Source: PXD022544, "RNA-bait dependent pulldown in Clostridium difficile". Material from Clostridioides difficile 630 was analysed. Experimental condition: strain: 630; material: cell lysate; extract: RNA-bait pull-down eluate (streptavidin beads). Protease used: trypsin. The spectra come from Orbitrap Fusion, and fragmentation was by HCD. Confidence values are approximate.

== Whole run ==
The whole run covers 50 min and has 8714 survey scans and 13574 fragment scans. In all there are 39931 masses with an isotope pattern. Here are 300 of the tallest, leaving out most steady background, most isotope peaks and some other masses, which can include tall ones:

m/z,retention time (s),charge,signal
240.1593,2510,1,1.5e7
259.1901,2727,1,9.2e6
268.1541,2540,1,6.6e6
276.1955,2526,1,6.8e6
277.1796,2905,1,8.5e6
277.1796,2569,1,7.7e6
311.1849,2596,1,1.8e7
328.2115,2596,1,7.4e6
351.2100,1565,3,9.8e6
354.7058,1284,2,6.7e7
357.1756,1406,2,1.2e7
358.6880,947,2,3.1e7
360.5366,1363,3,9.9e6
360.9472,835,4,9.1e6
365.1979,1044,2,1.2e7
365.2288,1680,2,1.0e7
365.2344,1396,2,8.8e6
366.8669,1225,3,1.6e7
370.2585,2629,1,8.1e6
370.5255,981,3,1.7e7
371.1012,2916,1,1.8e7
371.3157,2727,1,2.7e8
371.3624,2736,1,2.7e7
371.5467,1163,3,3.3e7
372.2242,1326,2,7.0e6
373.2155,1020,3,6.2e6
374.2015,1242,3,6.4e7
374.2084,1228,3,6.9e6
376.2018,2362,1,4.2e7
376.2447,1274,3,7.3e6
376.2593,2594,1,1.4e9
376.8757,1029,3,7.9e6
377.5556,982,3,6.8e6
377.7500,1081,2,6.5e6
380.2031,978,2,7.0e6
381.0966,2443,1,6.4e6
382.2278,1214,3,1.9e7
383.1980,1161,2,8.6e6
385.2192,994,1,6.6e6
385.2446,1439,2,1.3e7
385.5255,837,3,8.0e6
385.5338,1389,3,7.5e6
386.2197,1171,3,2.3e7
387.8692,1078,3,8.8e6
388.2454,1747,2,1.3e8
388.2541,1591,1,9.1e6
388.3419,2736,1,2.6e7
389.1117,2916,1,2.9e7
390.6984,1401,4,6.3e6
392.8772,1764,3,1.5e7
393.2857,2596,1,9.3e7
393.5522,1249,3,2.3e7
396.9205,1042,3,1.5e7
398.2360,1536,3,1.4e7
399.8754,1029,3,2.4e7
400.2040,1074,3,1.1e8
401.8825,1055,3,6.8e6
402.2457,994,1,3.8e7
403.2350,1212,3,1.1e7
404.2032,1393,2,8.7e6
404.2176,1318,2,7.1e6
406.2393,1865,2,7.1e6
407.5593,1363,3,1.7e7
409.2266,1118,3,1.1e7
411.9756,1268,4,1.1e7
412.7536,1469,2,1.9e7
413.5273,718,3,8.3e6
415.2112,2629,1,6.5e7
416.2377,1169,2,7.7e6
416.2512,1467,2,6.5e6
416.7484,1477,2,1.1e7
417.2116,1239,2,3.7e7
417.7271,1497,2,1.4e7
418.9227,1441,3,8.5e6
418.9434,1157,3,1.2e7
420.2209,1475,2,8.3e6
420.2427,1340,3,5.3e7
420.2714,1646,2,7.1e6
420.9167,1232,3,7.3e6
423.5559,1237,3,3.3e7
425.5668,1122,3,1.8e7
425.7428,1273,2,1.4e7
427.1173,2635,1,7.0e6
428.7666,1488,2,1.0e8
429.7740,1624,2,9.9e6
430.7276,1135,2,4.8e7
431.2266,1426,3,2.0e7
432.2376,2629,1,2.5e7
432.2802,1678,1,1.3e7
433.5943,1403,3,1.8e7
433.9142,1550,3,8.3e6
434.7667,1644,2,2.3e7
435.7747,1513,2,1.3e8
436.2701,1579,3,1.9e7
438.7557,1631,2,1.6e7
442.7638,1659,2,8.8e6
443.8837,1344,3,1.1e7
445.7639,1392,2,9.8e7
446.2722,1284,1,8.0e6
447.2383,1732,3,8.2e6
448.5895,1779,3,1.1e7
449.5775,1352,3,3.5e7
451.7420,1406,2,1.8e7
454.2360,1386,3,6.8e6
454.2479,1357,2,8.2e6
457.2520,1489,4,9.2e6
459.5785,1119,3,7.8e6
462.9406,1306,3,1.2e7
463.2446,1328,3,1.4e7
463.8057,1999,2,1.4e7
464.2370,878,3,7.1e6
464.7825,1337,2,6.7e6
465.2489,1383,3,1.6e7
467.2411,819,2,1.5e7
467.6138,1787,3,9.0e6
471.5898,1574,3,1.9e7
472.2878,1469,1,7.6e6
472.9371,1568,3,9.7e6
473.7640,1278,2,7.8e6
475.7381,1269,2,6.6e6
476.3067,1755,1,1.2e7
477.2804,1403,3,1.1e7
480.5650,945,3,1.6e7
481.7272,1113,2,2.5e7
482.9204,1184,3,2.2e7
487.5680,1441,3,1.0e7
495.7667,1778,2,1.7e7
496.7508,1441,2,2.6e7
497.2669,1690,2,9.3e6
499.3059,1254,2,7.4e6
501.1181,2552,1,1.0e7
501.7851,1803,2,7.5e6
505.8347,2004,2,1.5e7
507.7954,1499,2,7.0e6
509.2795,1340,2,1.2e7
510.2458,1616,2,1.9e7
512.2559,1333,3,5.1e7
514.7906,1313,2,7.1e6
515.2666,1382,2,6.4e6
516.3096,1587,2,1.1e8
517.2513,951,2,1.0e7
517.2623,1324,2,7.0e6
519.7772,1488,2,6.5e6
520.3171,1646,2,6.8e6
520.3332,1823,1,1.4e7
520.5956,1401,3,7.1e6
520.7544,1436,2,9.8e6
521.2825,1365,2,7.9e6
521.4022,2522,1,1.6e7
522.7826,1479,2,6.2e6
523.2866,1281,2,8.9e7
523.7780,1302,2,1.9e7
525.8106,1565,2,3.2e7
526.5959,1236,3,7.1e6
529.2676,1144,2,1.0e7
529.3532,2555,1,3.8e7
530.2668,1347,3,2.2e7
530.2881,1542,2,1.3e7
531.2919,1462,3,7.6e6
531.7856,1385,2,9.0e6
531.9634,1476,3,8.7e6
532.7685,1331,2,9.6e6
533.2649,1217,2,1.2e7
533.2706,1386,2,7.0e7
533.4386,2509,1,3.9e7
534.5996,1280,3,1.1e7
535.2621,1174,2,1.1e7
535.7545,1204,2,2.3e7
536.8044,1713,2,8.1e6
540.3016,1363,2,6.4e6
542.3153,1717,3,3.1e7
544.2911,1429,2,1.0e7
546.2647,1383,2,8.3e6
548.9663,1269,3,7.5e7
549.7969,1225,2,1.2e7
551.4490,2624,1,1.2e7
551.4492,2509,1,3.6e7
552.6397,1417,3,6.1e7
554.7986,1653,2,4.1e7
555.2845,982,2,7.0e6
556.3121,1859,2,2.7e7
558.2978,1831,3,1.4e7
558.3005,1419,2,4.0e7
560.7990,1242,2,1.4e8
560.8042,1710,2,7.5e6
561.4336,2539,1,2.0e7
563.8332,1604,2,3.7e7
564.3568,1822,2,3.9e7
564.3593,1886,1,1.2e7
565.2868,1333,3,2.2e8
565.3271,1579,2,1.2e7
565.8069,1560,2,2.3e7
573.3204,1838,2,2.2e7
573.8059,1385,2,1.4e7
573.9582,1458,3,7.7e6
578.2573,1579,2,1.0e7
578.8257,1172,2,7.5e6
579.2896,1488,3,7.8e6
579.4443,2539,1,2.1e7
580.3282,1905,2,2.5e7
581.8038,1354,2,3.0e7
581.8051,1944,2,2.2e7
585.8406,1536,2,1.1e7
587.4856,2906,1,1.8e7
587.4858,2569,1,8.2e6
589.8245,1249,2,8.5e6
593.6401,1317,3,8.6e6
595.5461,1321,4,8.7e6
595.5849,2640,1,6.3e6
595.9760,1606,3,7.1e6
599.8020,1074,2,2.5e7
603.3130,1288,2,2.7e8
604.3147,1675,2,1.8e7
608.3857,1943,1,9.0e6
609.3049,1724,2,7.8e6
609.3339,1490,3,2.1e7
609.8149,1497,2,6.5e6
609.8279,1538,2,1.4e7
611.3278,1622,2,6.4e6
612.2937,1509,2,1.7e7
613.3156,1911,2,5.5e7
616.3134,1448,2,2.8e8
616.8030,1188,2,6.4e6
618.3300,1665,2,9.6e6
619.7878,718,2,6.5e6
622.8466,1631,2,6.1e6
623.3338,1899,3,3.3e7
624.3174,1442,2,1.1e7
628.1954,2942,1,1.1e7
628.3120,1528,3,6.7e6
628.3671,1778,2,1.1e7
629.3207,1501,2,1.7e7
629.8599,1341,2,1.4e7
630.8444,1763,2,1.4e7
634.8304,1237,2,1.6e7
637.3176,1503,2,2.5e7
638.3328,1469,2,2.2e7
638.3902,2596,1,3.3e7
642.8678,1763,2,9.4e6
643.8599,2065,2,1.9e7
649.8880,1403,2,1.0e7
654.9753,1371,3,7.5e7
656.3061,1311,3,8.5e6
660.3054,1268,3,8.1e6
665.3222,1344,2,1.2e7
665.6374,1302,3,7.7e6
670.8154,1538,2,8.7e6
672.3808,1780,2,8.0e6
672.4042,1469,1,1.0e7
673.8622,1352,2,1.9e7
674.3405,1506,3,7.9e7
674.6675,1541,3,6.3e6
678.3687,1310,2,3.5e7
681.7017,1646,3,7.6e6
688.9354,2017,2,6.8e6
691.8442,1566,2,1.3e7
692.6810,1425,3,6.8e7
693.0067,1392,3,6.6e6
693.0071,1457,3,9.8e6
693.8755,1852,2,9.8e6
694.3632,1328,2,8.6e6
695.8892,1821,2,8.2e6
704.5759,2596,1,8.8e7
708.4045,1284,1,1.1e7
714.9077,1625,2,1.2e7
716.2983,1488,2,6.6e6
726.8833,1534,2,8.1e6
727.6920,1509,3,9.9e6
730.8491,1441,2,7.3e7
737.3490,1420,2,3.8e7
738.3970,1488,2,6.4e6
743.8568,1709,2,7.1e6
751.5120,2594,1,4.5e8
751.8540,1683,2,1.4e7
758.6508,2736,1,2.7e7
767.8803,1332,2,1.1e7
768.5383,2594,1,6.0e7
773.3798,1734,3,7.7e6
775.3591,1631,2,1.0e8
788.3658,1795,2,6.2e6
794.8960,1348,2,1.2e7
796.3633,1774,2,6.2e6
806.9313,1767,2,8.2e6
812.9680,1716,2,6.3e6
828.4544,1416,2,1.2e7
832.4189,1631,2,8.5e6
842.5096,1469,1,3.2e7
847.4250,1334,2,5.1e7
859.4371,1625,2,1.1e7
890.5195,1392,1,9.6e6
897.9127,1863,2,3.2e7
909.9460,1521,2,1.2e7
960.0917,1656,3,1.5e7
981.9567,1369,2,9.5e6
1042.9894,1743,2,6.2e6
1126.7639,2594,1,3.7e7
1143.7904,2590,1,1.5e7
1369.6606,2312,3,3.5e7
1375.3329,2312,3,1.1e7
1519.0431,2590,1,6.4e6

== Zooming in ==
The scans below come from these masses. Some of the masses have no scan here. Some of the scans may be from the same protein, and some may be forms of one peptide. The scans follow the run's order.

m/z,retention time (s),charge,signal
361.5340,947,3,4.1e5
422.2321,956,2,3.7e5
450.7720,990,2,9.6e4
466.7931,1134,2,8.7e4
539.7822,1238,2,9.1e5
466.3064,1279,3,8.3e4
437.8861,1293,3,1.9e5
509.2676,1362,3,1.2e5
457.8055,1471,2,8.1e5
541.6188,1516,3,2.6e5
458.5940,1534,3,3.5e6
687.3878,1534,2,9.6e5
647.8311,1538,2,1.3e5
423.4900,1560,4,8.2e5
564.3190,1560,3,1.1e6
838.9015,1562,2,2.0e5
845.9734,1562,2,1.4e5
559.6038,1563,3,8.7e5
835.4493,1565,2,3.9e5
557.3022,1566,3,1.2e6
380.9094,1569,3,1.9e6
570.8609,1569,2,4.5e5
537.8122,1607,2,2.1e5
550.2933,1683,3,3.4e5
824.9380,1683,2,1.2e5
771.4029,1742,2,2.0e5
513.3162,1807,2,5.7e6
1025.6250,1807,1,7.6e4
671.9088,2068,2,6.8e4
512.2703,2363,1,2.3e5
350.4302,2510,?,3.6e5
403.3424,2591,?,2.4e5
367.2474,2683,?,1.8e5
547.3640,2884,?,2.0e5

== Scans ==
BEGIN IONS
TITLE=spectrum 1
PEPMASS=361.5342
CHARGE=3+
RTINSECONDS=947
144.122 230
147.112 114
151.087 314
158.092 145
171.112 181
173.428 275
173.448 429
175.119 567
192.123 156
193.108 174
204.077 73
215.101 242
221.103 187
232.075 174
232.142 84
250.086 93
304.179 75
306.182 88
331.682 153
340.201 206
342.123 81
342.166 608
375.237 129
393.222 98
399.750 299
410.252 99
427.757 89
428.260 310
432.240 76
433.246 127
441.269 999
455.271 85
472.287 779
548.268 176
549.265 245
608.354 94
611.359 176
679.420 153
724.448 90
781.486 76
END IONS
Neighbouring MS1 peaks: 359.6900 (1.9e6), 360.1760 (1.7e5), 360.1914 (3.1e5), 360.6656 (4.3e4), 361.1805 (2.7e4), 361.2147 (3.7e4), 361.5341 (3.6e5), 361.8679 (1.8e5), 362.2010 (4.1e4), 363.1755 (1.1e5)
Labelled peaks:
| m/z | ion |
|---|---|
| 175.119 | y1 +R |
| 375.237 | y3 +TV |
| 472.287 | y4 +P |
| 399.750 | y7 2+ +GIR |
| 342.123 | b3 +HM[Oxidation]G |
| 158.092 | y1-NH3 |
| 611.359 | y5-NH3 |
| 306.182 | y5-NH3 2+ |
| 724.448 | y6-NH3 |
| 221.103 | b2-CH4SO |
| 340.201 | p-CH4SO 3+ |
Interpretation: HM[Oxidation]GIRPTVR
Probability: 98%
From: Large ribosomal subunit protein uL2 (rplB, Q18CG3)

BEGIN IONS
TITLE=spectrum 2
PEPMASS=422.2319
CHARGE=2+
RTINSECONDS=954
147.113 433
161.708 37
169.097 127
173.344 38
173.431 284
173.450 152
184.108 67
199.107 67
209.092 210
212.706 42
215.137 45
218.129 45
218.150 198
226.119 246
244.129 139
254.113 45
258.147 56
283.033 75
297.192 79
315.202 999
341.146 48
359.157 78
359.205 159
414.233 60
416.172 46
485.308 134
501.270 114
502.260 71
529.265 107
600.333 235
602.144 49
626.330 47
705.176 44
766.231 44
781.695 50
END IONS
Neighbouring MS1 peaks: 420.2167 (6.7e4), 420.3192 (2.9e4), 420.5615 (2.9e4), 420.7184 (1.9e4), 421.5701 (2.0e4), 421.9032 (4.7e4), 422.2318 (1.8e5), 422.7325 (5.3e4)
Labelled peaks:
| m/z | ion |
|---|---|
| 147.113 | y1 +K |
| 218.150 | y2 +A |
| 315.202 | y3 +P |
| 485.308 | y5 +GI |
| 600.333 | y6 +D |
| 244.129 | b2 +DK |
| 359.157 | b3 +D |
| 416.172 | b4 +G |
| 529.265 | b5 +I |
| 297.192 | y3-H2O |
| 226.119 | b2-H2O |
| 341.146 | b3-H2O |
| 501.270 | a5 |
| 169.097 | int(PA) |
| 414.233 | int(KDGI) |
Interpretation: DKDGIPAK
Probability: 99%
From: Large ribosomal subunit protein uL2 (rplB, Q18CG3)

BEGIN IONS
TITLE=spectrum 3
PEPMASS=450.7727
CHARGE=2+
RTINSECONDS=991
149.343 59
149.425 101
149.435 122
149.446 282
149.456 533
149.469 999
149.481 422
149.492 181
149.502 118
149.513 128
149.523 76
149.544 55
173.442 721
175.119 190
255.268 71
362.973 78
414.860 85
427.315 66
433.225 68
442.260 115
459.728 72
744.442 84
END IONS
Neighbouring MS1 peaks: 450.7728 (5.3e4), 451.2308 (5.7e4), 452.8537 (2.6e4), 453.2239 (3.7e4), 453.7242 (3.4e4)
Labelled peaks: no assignments
Interpretation: no confident match

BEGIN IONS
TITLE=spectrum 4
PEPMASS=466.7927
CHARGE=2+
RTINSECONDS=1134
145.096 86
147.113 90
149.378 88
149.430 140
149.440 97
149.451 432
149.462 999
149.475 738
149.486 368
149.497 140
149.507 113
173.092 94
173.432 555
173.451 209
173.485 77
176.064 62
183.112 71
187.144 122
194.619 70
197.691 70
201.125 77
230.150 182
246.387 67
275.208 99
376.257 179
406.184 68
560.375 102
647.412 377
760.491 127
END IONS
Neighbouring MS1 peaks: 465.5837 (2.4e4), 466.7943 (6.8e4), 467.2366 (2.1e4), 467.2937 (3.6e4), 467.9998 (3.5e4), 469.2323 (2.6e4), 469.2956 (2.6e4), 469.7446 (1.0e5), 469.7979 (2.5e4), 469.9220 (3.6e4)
Labelled peaks:
| m/z | ion |
|---|---|
| 147.113 | y1 +K |
| 275.208 | y2 +K |
| 376.257 | y3 +T |
| 560.375 | y5 +AI |
| 647.412 | y6 +S |
| 760.491 | y7 +I |
| 173.092 | b2 +AT |
| 145.096 | a2 |
Interpretation: ATISAITKK
Probability: 99%
From: Transcriptional regulator, Xylose repressor (xylR, Q184Q4)

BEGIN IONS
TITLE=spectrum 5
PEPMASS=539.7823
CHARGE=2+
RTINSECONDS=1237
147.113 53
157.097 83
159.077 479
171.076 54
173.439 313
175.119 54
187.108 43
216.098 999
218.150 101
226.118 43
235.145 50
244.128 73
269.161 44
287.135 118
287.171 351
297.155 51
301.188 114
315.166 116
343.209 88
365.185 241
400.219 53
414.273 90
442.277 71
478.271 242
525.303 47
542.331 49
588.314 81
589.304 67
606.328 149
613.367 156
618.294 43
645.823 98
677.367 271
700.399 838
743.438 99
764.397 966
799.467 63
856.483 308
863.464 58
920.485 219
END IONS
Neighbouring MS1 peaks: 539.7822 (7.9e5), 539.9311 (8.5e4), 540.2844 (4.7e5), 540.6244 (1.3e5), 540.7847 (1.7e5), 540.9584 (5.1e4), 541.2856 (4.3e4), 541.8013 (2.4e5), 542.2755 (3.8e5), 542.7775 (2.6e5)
Labelled peaks:
| m/z | ion |
|---|---|
| 147.113 | y1 +K |
| 218.150 | y2 +A |
| 365.185 | y3 +M[Oxidation] |
| 478.271 | y4 +L |
| 606.328 | y5 +Q |
| 677.367 | y6 +A |
| 764.397 | y7 +S |
| 863.464 | y8 +V |
| 920.485 | y9 +G |
| 159.077 | b2 +SA |
| 216.098 | b3 +G |
| 315.166 | b4 +V |
| 301.188 | y3-CH4SO |
| 414.273 | y4-CH4SO |
| 542.331 | y5-CH4SO |
| 589.304 | y5-NH3 |
| 613.367 | y6-CH4SO |
| 700.399 | y7-CH4SO |
| 799.467 | y8-CH4SO |
| 856.483 | y9-CH4SO |
| 297.155 | b4-H2O |
| 287.171 | a4 |
| 157.097 | int(GV) |
| 187.108 | int(VS) |
| 226.118 | int(GVS-H2O) |
| 244.128 | int(GVS) |
| 287.135 | int(SAQ) |
| 400.219 | int(SAQL) |
Interpretation: SAGVSAQLM[Oxidation]AK
Probability: 99%
From: Large ribosomal subunit protein uL2 (rplB, Q18CG3)

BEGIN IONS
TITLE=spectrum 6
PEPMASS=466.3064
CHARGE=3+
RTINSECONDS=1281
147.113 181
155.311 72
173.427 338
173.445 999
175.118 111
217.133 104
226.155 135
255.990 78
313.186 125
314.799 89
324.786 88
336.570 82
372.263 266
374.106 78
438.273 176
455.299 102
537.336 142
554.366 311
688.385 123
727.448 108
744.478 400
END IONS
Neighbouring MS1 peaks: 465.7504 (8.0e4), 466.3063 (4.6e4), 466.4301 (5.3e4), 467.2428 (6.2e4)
Labelled peaks:
| m/z | ion |
|---|---|
| 147.113 | y1 +K |
| 372.263 | y3 +PK |
| 744.478 | y6 +PFK |
| 455.299 | b4 |
| 554.366 | b5 +V |
| 727.448 | y6-NH3 |
| 438.273 | b4-NH3 |
| 537.336 | b5-NH3 |
| 226.155 | int(KP) |
| 313.186 | int(VNV) |
Interpretation: KIVNVVPFKPKK
Probability: 90%
From: Molybdopterin molybdenumtransferase (CD630_20690, Q188D6)

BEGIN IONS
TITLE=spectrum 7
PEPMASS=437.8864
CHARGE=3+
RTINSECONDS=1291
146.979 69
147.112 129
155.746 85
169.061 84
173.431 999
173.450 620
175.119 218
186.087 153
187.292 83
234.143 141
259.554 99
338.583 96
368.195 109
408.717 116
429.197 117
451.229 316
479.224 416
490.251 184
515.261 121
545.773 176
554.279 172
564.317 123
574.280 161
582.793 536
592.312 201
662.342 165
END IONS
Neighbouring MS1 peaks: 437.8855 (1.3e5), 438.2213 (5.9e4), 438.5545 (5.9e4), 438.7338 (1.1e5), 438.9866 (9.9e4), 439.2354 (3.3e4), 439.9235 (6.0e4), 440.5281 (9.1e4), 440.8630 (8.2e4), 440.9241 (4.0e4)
Labelled peaks:
| m/z | ion |
|---|---|
| 175.119 | y1 +R |
| 408.717 | y6 2+ |
| 490.251 | y7 2+ +Y |
| 554.279 | y8 2+ +Q |
| 582.793 | y9 2+ +G |
| 574.280 | y9-NH3 2+ |
Interpretation: FGQYNEELRR
Probability: 98%
From: Phage protein (CD630_29260, Q184B5)

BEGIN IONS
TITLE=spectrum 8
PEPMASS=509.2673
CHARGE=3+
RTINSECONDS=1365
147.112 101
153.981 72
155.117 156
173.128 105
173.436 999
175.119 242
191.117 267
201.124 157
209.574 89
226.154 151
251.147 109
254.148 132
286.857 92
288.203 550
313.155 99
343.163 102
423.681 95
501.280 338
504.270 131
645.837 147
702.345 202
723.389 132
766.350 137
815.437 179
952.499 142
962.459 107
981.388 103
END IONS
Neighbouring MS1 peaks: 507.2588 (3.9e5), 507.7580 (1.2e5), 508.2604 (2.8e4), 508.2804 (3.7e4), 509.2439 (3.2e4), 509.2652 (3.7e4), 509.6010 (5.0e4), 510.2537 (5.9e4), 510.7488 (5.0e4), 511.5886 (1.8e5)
Labelled peaks:
| m/z | ion |
|---|---|
| 175.119 | y1 +R |
| 501.280 | y5 |
| 251.147 | y5 2+ |
| 815.437 | y8 +NIS |
| 952.499 | y9 +H |
| 645.837 | y12-NH3 2+ |
| 191.117 | a2 |
| 343.163 | int(SPSA) |
Interpretation: AFQNIHNISPSAAR
Probability: 80%
Other contenders: something else, probability 20%
From: Transcriptional regulator, AraC family (CD630_11260, Q18AY3), if the peptide is right

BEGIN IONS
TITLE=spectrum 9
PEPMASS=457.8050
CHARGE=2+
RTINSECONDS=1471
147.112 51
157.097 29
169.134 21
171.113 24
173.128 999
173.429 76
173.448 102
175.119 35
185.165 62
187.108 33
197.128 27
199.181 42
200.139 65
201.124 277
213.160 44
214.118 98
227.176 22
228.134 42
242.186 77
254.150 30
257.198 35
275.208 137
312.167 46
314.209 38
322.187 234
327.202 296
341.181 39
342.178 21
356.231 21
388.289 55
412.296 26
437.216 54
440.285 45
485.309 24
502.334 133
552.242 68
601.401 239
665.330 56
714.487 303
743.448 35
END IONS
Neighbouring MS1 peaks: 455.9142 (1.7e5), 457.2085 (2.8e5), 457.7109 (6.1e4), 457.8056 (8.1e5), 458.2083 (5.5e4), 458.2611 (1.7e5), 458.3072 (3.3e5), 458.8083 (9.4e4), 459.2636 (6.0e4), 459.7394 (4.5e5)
Labelled peaks:
| m/z | ion |
|---|---|
| 147.112 | y1 +K |
| 275.208 | y2 +K |
| 388.289 | y3 +L |
| 502.334 | y4 +N |
| 601.401 | y5 +V |
| 714.487 | y6 +L |
| 201.124 | b2 +SL |
| 314.209 | b3 +L |
| 257.198 | y2-H2O |
| 485.309 | y4-NH3 |
| 173.128 | a2 |
| 185.165 | int(LV-CO) |
| 199.181 | int(LL-CO) |
| 200.139 | int(NL-CO) |
| 213.160 | int(LV) |
| 214.118 | int(VN) |
| 227.176 | int(LL) |
| 228.134 | int(NL) |
| 242.186 | int(LK) |
| 327.202 | int(LVN) |
| 356.231 | int(NLK) |
| 440.285 | int(LLVN) |
Interpretation: SLLVNLKK
Probability: 95%
From: Large ribosomal subunit protein uL2 (rplB, Q18CG3)

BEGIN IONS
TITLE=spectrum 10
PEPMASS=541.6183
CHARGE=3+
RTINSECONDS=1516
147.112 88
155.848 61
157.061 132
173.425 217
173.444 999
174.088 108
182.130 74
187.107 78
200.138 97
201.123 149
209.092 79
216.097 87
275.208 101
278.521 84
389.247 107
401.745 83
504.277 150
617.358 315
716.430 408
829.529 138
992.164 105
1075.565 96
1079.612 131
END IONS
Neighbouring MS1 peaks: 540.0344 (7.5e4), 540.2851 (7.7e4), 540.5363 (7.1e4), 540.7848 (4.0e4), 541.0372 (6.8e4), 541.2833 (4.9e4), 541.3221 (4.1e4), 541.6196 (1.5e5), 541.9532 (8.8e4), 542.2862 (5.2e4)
Labelled peaks:
| m/z | ion |
|---|---|
| 147.112 | y1 +K |
| 275.208 | y2 +K |
| 389.247 | y3 +N |
| 504.277 | y4 +D |
| 617.358 | y5 +L |
| 716.430 | y6 +V |
| 829.529 | y7 +I |
| 1079.612 | y9 +SY |
| 174.088 | a2 |
Interpretation: NSQDVSYIVLDNKK
Probability: 99%
From: 4fe-4s binding domain protein (CD630_31230, Q184W0)

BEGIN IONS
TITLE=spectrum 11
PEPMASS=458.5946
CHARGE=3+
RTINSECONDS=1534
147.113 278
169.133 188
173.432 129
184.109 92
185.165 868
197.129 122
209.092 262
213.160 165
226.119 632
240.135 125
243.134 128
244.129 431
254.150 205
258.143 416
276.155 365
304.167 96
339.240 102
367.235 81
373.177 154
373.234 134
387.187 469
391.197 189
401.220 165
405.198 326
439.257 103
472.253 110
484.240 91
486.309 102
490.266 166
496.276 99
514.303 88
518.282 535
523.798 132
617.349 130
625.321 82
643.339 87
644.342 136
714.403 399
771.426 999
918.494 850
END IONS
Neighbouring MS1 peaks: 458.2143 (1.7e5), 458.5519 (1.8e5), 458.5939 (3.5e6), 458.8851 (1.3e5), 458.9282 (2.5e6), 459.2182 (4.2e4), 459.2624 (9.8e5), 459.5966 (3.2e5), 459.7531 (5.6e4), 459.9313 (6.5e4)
Labelled peaks:
| m/z | ion |
|---|---|
| 147.113 | y1 +K |
| 276.155 | y2 +E |
| 405.198 | y3 +E |
| 518.282 | y4 +I |
| 617.349 | y5 +V |
| 714.403 | y6 +P |
| 771.426 | y7 +G |
| 918.494 | y8 +F |
| 523.798 | y9 2+ +K |
| 213.160 | b2 +IV |
| 258.143 | y2-H2O |
| 387.187 | y3-H2O |
| 439.257 | b4-NH3 |
| 643.339 | b6-NH3 |
| 185.165 | a2 |
| 169.133 | int(PV-CO) |
| 197.129 | int(PV) |
| 243.134 | int(IE) |
| 244.129 | int(DK) |
| 254.150 | int(GPV) |
| 367.235 | int(GPVI) |
| 391.197 | int(DKF) |
| 401.220 | int(FGPV) |
| 490.266 | int(VDKF) |
Interpretation: IVDKFGPVIEEK
Probability: 99%
From: Molybdopterin molybdenumtransferase (CD630_20690, Q188D6)

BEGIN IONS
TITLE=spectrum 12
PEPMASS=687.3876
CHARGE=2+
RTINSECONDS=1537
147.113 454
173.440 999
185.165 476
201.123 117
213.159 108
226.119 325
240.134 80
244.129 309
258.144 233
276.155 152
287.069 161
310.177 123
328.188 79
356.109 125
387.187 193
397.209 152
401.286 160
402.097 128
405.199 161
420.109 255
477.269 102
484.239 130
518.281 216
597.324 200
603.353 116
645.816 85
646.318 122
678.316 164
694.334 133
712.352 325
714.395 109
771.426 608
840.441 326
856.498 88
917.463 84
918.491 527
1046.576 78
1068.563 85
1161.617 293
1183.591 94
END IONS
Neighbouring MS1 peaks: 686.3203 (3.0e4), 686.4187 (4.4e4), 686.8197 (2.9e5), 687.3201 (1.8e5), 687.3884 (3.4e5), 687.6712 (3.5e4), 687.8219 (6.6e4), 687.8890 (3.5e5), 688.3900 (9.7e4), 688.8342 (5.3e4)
Same neutral mass as scan 11, in a different charge state and at about the same time. Shared peaks include that scan's b2, y1, y2, y3, y4, y6, y7 and y8.
Labelled peaks:
| m/z | ion |
|---|---|
| 147.113 | y1 +K |
| 276.155 | y2 +E |
| 405.199 | y3 +E |
| 518.281 | y4 +I |
| 714.395 | y6 +PV |
| 771.426 | y7 +G |
| 918.491 | y8 +F |
| 1046.576 | y9 +K |
| 1161.617 | y10 +D |
| 213.159 | b2 +IV |
| 328.188 | b3 +D |
| 603.353 | b5 +KF |
| 856.498 | b8 +GPV |
| 258.144 | y2-H2O |
| 387.187 | y3-H2O |
| 310.177 | b3-H2O |
| 185.165 | a2 |
| 244.129 | int(DK) |
Interpretation: IVDKFGPVIEEK
Probability: 99%
From: Molybdopterin molybdenumtransferase (CD630_20690, Q188D6)

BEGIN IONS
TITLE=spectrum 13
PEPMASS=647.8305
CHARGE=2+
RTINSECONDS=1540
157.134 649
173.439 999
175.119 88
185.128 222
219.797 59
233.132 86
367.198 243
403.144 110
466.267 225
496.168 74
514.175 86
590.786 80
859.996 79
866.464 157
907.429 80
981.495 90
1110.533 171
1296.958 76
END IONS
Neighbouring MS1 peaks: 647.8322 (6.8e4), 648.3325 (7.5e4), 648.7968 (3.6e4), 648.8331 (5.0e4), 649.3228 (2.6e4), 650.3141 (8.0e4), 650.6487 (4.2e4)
Labelled peaks:
| m/z | ion |
|---|---|
| 367.198 | y3 +GYK |
| 466.267 | y4 +V |
| 866.464 | y8 |
| 981.495 | y9 +D |
| 1110.533 | y10 +E |
| 185.128 | b2 +AI |
| 157.134 | a2 |
| 403.144 | int(DSEA) |
Interpretation: AIEDSEAIVGYK
Probability: 90%
From: Cobalt-precorrin-3B C(17)-methyltransferase (Cobalt-precorrin-3 methyltransferase) (Cobalt-precorrin-3 methylase) (cbiH, Q180S0)

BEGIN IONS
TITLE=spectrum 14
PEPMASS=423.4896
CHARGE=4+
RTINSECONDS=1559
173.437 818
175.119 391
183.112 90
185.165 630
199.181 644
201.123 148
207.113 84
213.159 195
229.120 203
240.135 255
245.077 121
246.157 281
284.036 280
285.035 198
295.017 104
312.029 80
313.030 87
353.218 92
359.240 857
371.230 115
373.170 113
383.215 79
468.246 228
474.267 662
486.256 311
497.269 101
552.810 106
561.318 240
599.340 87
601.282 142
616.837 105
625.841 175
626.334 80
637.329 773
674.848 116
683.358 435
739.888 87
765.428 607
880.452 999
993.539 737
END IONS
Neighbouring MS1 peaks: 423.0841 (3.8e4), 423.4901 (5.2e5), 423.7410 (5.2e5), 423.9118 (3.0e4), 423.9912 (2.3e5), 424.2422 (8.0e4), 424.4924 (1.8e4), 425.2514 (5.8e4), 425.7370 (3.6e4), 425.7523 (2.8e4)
Labelled peaks:
| m/z | ion |
|---|---|
| 175.119 | y1 +R |
| 246.157 | y2 +A |
| 359.240 | y3 +I |
| 474.267 | y4 +D |
| 637.329 | y5 +Y |
| 765.428 | y6 +K |
| 383.215 | y6 2+ |
| 880.452 | y7 +D |
| 993.539 | y8 +L |
| 497.269 | y8 2+ |
| 561.318 | y9 2+ +K |
| 625.841 | y10 2+ +E |
| 683.358 | y11 2+ +D |
| 739.888 | y12 2+ +I |
| 213.159 | b2 +VL |
| 229.120 | y4-NH3 2+ |
| 552.810 | y9-NH3 2+ |
| 616.837 | y10-H2O 2+ |
| 674.848 | y11-NH3 2+ |
| 185.165 | a2 |
| 245.077 | int(DE) |
| 353.218 | int(EKL-H2O) |
| 371.230 | int(EKL) |
| 373.170 | int(DEK) |
| 486.256 | int(IDEK) |
Interpretation: VLIDEKLDKYDIAR
Probability: 99%
From: Molybdopterin molybdenumtransferase (CD630_20690, Q188D6)

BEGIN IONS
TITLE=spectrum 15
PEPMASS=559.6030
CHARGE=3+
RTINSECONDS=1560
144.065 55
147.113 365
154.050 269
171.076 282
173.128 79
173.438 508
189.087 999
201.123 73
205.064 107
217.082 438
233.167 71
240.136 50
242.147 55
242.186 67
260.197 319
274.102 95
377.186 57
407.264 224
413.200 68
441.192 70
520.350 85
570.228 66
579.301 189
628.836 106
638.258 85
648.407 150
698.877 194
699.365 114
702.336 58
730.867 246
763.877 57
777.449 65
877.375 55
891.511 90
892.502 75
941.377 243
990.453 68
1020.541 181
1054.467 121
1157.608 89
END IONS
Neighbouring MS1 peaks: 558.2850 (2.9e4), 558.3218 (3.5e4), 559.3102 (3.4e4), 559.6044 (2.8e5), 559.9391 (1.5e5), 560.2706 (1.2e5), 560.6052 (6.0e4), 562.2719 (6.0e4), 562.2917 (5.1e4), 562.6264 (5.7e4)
Labelled peaks:
| m/z | ion |
|---|---|
| 147.113 | y1 +K |
| 260.197 | y2 +L |
| 407.264 | y3 +F |
| 520.350 | y4 +L |
| 648.407 | y6 +GA |
| 777.449 | y7 +E |
| 1020.541 | y9 +EN |
| 1157.608 | y10 +H |
| 579.301 | y10 2+ |
| 628.836 | y11 2+ +V |
| 730.867 | y13 2+ +GM[Oxidation] |
| 217.082 | b2 +SE |
| 274.102 | b3 +G |
| 242.186 | y2-H2O |
| 570.228 | b11-H2O 2+ |
| 189.087 | a2 |
| 205.064 | int(GM[Oxidation]) |
| 441.192 | int(GM[Oxidation]VH) |
Interpretation: SEGM[Oxidation]VHENEGALFLK
Probability: 99%
From: Molybdopterin molybdenumtransferase (CD630_20690, Q188D6)

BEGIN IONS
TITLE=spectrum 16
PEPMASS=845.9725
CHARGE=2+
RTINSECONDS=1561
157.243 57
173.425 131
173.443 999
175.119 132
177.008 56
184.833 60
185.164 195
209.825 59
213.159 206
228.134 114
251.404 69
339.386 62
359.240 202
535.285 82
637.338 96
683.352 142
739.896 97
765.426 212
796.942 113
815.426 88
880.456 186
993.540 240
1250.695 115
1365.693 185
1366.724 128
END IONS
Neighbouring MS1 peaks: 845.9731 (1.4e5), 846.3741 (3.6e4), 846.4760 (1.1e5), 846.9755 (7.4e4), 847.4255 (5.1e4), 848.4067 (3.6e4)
The same neutral mass as scan 14, in a different charge state and at about the same time. The peaks in common include that scan's y1, y3, y5, y6, y7, y8, y11 2+ and y12 2+.
Labelled peaks:
| m/z | ion |
|---|---|
| 175.119 | y1 +R |
| 359.240 | y3 +IA |
| 637.338 | y5 +YD |
| 765.426 | y6 +K |
| 880.456 | y7 +D |
| 993.540 | y8 +L |
| 1250.695 | y10 +EK |
| 1365.693 | y11 +D |
| 683.352 | y11 2+ |
| 739.896 | y12 2+ +I |
| 213.159 | b2 +VL |
| 185.164 | a2 |
Interpretation: VLIDEKLDKYDIAR
Probability: 99%
From: Molybdopterin molybdenumtransferase (CD630_20690, Q188D6)

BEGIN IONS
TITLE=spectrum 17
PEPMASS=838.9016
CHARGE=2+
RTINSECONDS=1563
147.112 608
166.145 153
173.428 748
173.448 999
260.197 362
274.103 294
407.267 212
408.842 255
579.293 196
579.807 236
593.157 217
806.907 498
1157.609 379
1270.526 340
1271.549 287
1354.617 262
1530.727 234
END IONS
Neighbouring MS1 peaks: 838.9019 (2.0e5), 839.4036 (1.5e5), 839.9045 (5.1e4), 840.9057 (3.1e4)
The same neutral mass as scan 15, at another charge and at about the same time. Shared peaks include scan 15's b3, y1, y2, y3, y10 and y10 2+.
Labelled peaks:
| m/z | ion |
|---|---|
| 147.112 | y1 +K |
| 260.197 | y2 +L |
| 407.267 | y3 +F |
| 1157.609 | y10 |
| 579.293 | y10 2+ |
| 274.103 | b3 +SEG |
| 1270.526 | b12 |
Interpretation: SEGM[Oxidation]VHENEGALFLK
Probability: 90%
From: Molybdopterin molybdenumtransferase (CD630_20690, Q188D6)

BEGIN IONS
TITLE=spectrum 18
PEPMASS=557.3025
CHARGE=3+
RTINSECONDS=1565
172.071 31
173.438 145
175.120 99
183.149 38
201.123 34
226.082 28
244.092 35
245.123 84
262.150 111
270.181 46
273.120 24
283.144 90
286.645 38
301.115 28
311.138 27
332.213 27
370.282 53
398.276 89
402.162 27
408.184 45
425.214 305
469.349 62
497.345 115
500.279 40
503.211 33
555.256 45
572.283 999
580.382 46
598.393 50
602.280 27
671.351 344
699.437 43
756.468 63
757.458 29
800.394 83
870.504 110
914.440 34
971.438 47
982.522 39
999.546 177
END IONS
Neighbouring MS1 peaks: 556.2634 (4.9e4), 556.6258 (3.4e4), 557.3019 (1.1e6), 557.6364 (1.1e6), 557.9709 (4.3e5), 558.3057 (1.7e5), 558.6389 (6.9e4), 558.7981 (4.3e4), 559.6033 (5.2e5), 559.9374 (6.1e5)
Labelled peaks:
| m/z | ion |
|---|---|
| 175.120 | y1 +R |
| 262.150 | y2 +S |
| 425.214 | y3 +Y |
| 572.283 | y4 +F |
| 286.645 | y4 2+ |
| 671.351 | y5 +V |
| 800.394 | y6 +E |
| 914.440 | y7 +N |
| 398.276 | b4 |
| 497.345 | b5 +V |
| 598.393 | b6 +T |
| 699.437 | b7 +T |
| 756.468 | b8 +G |
| 870.504 | b9 +N |
| 999.546 | b10 +E |
| 500.279 | b10 2+ |
| 245.123 | y2-NH3 |
| 408.184 | y3-NH3 |
| 555.256 | y4-NH3 |
| 580.382 | b6-H2O |
| 982.522 | b10-NH3 |
| 370.282 | a4 |
| 469.349 | a5 |
| 172.071 | int(GN) |
| 201.123 | int(VT) |
| 226.082 | int(NE-H2O) |
| 244.092 | int(NE) |
| 270.181 | int(VGI) |
| 273.120 | int(TGN) |
| 283.144 | int(FY-CO) |
| 301.115 | int(GNE) |
| 311.138 | int(FY) |
| 402.162 | int(TGNE) |
Interpretation: KVGIVTTGNEVFYSR
Probability: 99%
From: Molybdopterin molybdenumtransferase (CD630_20690, Q188D6)

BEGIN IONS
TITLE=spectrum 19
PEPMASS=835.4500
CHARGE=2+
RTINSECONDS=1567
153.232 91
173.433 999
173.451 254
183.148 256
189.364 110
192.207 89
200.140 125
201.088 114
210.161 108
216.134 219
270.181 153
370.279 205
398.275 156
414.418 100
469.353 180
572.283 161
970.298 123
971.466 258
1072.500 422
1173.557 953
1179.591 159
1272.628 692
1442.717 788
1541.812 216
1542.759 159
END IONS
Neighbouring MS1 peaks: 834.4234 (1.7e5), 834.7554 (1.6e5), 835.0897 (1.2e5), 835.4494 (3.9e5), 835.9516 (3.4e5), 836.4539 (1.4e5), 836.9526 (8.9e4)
Labelled peaks:
| m/z | ion |
|---|---|
| 572.283 | y4 |
| 971.466 | y8 |
| 1072.500 | y9 +T |
| 1173.557 | y10 +T |
| 1272.628 | y11 +V |
| 1442.717 | y13 +GI |
| 1541.812 | y14 +V |
| 398.275 | b4 |
| 210.161 | b2-H2O |
| 370.279 | a4 |
| 270.181 | int(VGI) |
Interpretation: KVGIVTTGNEVFYSR
Probability: 99%
From: Molybdopterin molybdenumtransferase (CD630_20690, Q188D6)

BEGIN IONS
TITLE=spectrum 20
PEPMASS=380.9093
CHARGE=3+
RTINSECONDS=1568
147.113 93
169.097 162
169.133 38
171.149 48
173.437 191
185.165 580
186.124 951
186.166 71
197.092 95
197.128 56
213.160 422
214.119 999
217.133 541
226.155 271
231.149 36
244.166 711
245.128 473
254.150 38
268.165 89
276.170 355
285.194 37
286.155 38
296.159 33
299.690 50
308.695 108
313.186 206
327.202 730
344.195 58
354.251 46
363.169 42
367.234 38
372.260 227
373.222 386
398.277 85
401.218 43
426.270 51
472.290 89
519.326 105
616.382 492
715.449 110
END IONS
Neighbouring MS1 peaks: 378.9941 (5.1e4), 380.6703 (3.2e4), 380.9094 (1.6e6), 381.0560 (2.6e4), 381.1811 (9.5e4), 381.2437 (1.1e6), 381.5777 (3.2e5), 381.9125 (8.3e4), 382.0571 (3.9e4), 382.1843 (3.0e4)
Labelled peaks:
| m/z | ion |
|---|---|
| 147.113 | y1 +K |
| 244.166 | y2 +P |
| 372.260 | y3 +K |
| 519.326 | y4 +F |
| 616.382 | y5 +P |
| 308.695 | y5 2+ |
| 715.449 | y6 +V |
| 213.160 | b2 +IV |
| 327.202 | b3 +N |
| 426.270 | b4 +V |
| 226.155 | y2-H2O |
| 354.251 | y3-H2O |
| 185.165 | a2 |
| 398.277 | a4 |
| 313.186 | int(VNV) |
| 344.195 | int(VPF) |
| 373.222 | int(PFK) |
| 472.290 | int(VPFK) |
Interpretation: IVNVVPFKPK
Probability: 99%
From: Molybdopterin molybdenumtransferase (CD630_20690, Q188D6)

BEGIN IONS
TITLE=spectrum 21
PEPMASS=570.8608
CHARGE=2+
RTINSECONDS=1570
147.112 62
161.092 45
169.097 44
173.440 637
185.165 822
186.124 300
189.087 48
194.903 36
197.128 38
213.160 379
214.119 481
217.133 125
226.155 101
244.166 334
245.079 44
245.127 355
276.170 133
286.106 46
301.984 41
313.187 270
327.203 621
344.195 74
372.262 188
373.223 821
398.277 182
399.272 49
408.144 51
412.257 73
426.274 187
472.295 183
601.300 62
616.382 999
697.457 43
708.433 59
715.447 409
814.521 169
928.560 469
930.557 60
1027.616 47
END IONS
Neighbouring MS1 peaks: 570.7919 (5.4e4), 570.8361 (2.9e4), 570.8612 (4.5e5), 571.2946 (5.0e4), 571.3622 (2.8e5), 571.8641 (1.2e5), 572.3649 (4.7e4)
The same neutral mass as scan 20, at another charge and at about the same time. Shared peaks include scan 20's b2, b3, b4, y1, y2, y3, y5 and y6.
Labelled peaks:
| m/z | ion |
|---|---|
| 147.112 | y1 +K |
| 244.166 | y2 +P |
| 372.262 | y3 +K |
| 616.382 | y5 +PF |
| 715.447 | y6 +V |
| 814.521 | y7 +V |
| 928.560 | y8 +N |
| 1027.616 | y9 +V |
| 213.160 | b2 +IV |
| 327.203 | b3 +N |
| 426.274 | b4 +V |
| 226.155 | y2-H2O |
| 185.165 | a2 |
| 398.277 | a4 |
| 186.124 | int(VN-CO) |
| 197.128 | int(VP) |
| 214.119 | int(VN) |
| 217.133 | int(PF-CO) |
| 245.127 | int(PF) |
| 276.170 | int(FK) |
| 313.187 | int(VNV) |
| 344.195 | int(VPF) |
| 373.223 | int(PFK) |
| 412.257 | int(VNVV) |
| 472.295 | int(VPFK) |
Interpretation: IVNVVPFKPK
Probability: 99%
From: Molybdopterin molybdenumtransferase (CD630_20690, Q188D6)

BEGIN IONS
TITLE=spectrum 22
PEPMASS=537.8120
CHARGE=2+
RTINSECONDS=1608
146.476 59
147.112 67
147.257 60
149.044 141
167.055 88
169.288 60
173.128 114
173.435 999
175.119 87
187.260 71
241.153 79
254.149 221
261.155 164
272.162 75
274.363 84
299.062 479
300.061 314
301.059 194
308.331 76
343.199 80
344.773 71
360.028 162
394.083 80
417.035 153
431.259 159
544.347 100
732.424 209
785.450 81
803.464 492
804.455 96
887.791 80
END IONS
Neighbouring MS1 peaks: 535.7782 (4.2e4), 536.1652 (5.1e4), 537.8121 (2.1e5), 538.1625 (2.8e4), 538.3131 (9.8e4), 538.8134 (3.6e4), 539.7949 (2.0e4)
Labelled peaks:
| m/z | ion |
|---|---|
| 147.112 | y1 +K |
| 261.155 | y2 +N |
| 431.259 | y4 +GL |
| 544.347 | y5 +I |
| 732.424 | y7 +ST |
| 803.464 | y8 +A |
| 272.162 | b3 +ASI |
| 343.199 | b4 +A |
| 785.450 | y8-H2O |
| 254.149 | b3-H2O |
Interpretation: ASIASTIGLNK
Probability: 99%
From: Transcriptional regulator, Xylose repressor (xylR, Q184Q4)

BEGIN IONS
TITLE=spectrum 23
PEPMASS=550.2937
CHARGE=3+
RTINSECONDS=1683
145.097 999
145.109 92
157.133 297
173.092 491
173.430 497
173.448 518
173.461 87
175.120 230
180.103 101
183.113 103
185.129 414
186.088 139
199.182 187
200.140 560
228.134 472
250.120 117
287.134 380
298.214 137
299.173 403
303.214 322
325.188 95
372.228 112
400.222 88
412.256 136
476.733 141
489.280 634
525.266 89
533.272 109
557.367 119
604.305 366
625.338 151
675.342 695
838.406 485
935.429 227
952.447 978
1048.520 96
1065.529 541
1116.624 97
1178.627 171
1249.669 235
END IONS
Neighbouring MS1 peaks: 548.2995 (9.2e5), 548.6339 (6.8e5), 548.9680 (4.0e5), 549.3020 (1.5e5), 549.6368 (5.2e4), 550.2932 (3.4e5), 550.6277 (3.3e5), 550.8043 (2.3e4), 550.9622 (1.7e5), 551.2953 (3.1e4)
Labelled peaks:
| m/z | ion |
|---|---|
| 175.120 | y1 +R |
| 303.214 | y2 +K |
| 489.280 | y4 +GE |
| 604.305 | y5 +D |
| 675.342 | y6 +A |
| 838.406 | y7 +Y |
| 952.447 | y8 +N |
| 476.733 | y8 2+ |
| 1065.529 | y9 +L |
| 533.272 | y9 2+ |
| 1178.627 | y10 +L |
| 1249.669 | y11 +A |
| 625.338 | y11 2+ |
| 173.092 | b2 +TA |
| 287.134 | b3 +N |
| 400.222 | b4 +I |
| 935.429 | y8-NH3 |
| 1048.520 | y9-NH3 |
| 145.097 | a2 |
| 372.228 | a4 |
| 157.133 | int(IA-CO) |
| 185.129 | int(IA) |
| 186.088 | int(AN) |
| 200.140 | int(NI-CO) |
| 228.134 | int(NI) |
| 298.214 | int(IAL) |
| 299.173 | int(ANI) |
| 412.256 | int(NIAL) |
Interpretation: TANIALLNYADGEKR
Probability: 99%
From: Large ribosomal subunit protein uL2 (rplB, Q18CG3)

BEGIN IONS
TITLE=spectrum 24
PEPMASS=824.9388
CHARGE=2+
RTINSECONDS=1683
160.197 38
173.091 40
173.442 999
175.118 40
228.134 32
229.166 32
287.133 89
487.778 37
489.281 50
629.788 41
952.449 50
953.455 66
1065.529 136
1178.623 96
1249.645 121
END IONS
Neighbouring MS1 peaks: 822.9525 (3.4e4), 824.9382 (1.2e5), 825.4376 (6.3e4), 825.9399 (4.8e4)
Same neutral mass as scan 23, in a different charge state and at about the same time. Shared peaks include that scan's b2, b3, y1, y4, y8, y9, y10 and y11.
Labelled peaks:
| m/z | ion |
|---|---|
| 175.118 | y1 +R |
| 489.281 | y4 +GEK |
| 952.449 | y8 |
| 1065.529 | y9 +L |
| 1178.623 | y10 +L |
| 1249.645 | y11 +A |
| 173.091 | b2 +TA |
| 287.133 | b3 +N |
Interpretation: TANIALLNYADGEKR
Probability: 99%
From: Large ribosomal subunit protein uL2 (rplB, Q18CG3)

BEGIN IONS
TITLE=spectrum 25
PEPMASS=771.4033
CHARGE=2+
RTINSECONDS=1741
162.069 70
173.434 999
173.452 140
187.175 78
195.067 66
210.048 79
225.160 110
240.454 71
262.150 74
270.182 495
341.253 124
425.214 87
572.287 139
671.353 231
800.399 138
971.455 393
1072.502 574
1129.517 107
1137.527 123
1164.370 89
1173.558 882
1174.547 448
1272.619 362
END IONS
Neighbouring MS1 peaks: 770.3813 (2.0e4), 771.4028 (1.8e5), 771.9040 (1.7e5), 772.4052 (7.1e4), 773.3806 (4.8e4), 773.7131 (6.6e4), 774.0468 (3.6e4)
Relative to scan 19, the neutral mass is about 128.09 Da lighter. Shared peaks include scan 19's y4, y8, y9, y10 and y11. Shifted by that mass: scan 19's b4 to 270.182 (b3 here).
Labelled peaks:
| m/z | ion |
|---|---|
| 262.150 | y2 +SR |
| 425.214 | y3 +Y |
| 572.287 | y4 +F |
| 671.353 | y5 +V |
| 800.399 | y6 +E |
| 971.455 | y8 +GN |
| 1072.502 | y9 +T |
| 1173.558 | y10 +T |
| 1272.619 | y11 +V |
| 270.182 | b3 +VGI |
Interpretation: VGIVTTGNEVFYSR
Probability: 99%
From: Molybdopterin molybdenumtransferase (CD630_20690, Q188D6)

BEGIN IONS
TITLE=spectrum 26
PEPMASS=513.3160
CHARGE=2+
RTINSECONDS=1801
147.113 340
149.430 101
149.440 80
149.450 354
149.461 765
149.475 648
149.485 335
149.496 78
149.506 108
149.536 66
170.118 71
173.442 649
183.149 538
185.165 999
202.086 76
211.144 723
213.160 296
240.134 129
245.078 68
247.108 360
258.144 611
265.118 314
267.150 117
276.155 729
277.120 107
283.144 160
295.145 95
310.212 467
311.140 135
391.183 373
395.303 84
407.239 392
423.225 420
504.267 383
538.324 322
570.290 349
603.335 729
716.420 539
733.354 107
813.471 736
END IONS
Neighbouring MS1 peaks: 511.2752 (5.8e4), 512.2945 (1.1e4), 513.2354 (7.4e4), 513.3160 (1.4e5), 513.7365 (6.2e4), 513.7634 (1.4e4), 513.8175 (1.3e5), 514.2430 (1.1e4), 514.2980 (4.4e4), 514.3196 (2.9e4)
Labelled peaks:
| m/z | ion |
|---|---|
| 147.113 | y1 +K |
| 276.155 | y2 +E |
| 391.183 | y3 +D |
| 504.267 | y4 +I |
| 603.335 | y5 +V |
| 716.420 | y6 +L |
| 813.471 | y7 +P |
| 407.239 | y7 2+ |
| 213.160 | b2 +VI |
| 310.212 | b3 +P |
| 258.144 | y2-H2O |
| 185.165 | a2 |
| 183.149 | int(IP-CO) |
| 211.144 | int(IP) |
| 245.078 | int(DE) |
| 538.324 | int(PLVID) |
Interpretation: VIPLVIDEK
Probability: 99%
From: Molybdopterin molybdenumtransferase (CD630_20690, Q188D6)

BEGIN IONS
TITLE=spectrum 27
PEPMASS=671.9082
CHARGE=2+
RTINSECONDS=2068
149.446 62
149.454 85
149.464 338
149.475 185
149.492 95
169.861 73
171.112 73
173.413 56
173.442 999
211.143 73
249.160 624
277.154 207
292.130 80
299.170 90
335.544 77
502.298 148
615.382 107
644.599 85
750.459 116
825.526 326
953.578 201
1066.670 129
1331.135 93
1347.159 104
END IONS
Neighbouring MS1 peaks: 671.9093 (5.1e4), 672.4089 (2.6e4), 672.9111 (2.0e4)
Labelled peaks:
| m/z | ion |
|---|---|
| 502.298 | y5 |
| 615.382 | y6 +I |
| 825.526 | y8 +PL |
| 953.578 | y10 +GA |
| 1066.670 | y11 +I |
| 277.154 | b2 +YI |
| 249.160 | a2 |
| 299.170 | int(IGQ) |
Interpretation: YIIGAPLIGQIGK
Probability: 90%
From: Phage protein (CD630_29260, Q184B5)

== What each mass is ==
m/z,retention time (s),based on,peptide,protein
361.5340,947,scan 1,HM[Oxidation]GIRPTVR,rplB
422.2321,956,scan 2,DKDGIPAK,rplB
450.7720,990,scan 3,unknown,-
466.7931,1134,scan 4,ATISAITKK,xylR
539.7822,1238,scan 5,SAGVSAQLM[Oxidation]AK,rplB
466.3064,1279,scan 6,KIVNVVPFKPKK,Molybdopterin molybdenumtransferase (Q188D6)
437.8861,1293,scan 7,FGQYNEELRR,Phage protein (Q184B5)
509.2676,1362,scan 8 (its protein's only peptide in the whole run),AFQNIHNISPSAAR (uncertain),"Transcriptional regulator, AraC family (Q18AY3), if the peptide is right (rests on one peptide)"
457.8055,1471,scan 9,SLLVNLKK,rplB
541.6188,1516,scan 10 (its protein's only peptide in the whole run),NSQDVSYIVLDNKK,4fe-4s binding domain protein (Q184W0) (rests on one peptide)
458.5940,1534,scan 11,IVDKFGPVIEEK,Molybdopterin molybdenumtransferase (Q188D6)
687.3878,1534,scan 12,IVDKFGPVIEEK,Molybdopterin molybdenumtransferase (Q188D6)
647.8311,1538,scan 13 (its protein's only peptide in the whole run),AIEDSEAIVGYK,cbiH (rests on one peptide)
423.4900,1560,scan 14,VLIDEKLDKYDIAR,Molybdopterin molybdenumtransferase (Q188D6)
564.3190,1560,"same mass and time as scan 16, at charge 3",VLIDEKLDKYDIAR,Molybdopterin molybdenumtransferase (Q188D6)
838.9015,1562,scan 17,SEGM[Oxidation]VHENEGALFLK,Molybdopterin molybdenumtransferase (Q188D6)
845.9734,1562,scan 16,VLIDEKLDKYDIAR,Molybdopterin molybdenumtransferase (Q188D6)
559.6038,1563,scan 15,SEGM[Oxidation]VHENEGALFLK,Molybdopterin molybdenumtransferase (Q188D6)
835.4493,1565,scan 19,KVGIVTTGNEVFYSR,Molybdopterin molybdenumtransferase (Q188D6)
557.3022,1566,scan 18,KVGIVTTGNEVFYSR,Molybdopterin molybdenumtransferase (Q188D6)
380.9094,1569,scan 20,IVNVVPFKPK,Molybdopterin molybdenumtransferase (Q188D6)
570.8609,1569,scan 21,IVNVVPFKPK,Molybdopterin molybdenumtransferase (Q188D6)
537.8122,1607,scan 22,ASIASTIGLNK,xylR
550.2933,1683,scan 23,TANIALLNYADGEKR,rplB
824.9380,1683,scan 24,TANIALLNYADGEKR,rplB
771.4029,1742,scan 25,VGIVTTGNEVFYSR,Molybdopterin molybdenumtransferase (Q188D6)
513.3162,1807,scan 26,VIPLVIDEK,Molybdopterin molybdenumtransferase (Q188D6)
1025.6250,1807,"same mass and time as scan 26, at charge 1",VIPLVIDEK,Molybdopterin molybdenumtransferase (Q188D6)
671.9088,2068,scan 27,YIIGAPLIGQIGK,Phage protein (Q184B5)
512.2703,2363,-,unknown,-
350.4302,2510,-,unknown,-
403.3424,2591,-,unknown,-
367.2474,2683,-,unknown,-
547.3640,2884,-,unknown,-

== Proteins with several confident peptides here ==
- Scans 1, 2, 5, 9, 23 and 24: 5 peptides of Large ribosomal subunit protein uL2 (rplB, Q18CG3). These scans cover residues 32-39, 70-77, 88-102, 157-167 and 213-221 of its 276 residues.
- Scans 4 and 22: 2 peptides of Transcriptional regulator, Xylose repressor (xylR, Q184Q4). These scans cover residues 29-48 of its 386 residues.
- Scans 6, 11, 12, 14, 15, 16, 17, 18, 19, 20, 21, 25 and 26: 8 peptides of Molybdopterin molybdenumtransferase (CD630_20690, Q188D6). These scans cover residues 59-73, 139-147, 160-197 and 303-316 of its 339 residues.
- Scans 7 and 27: 2 peptides of Phage protein (CD630_29260, Q184B5). These scans cover residues 97-119 of its 203 residues.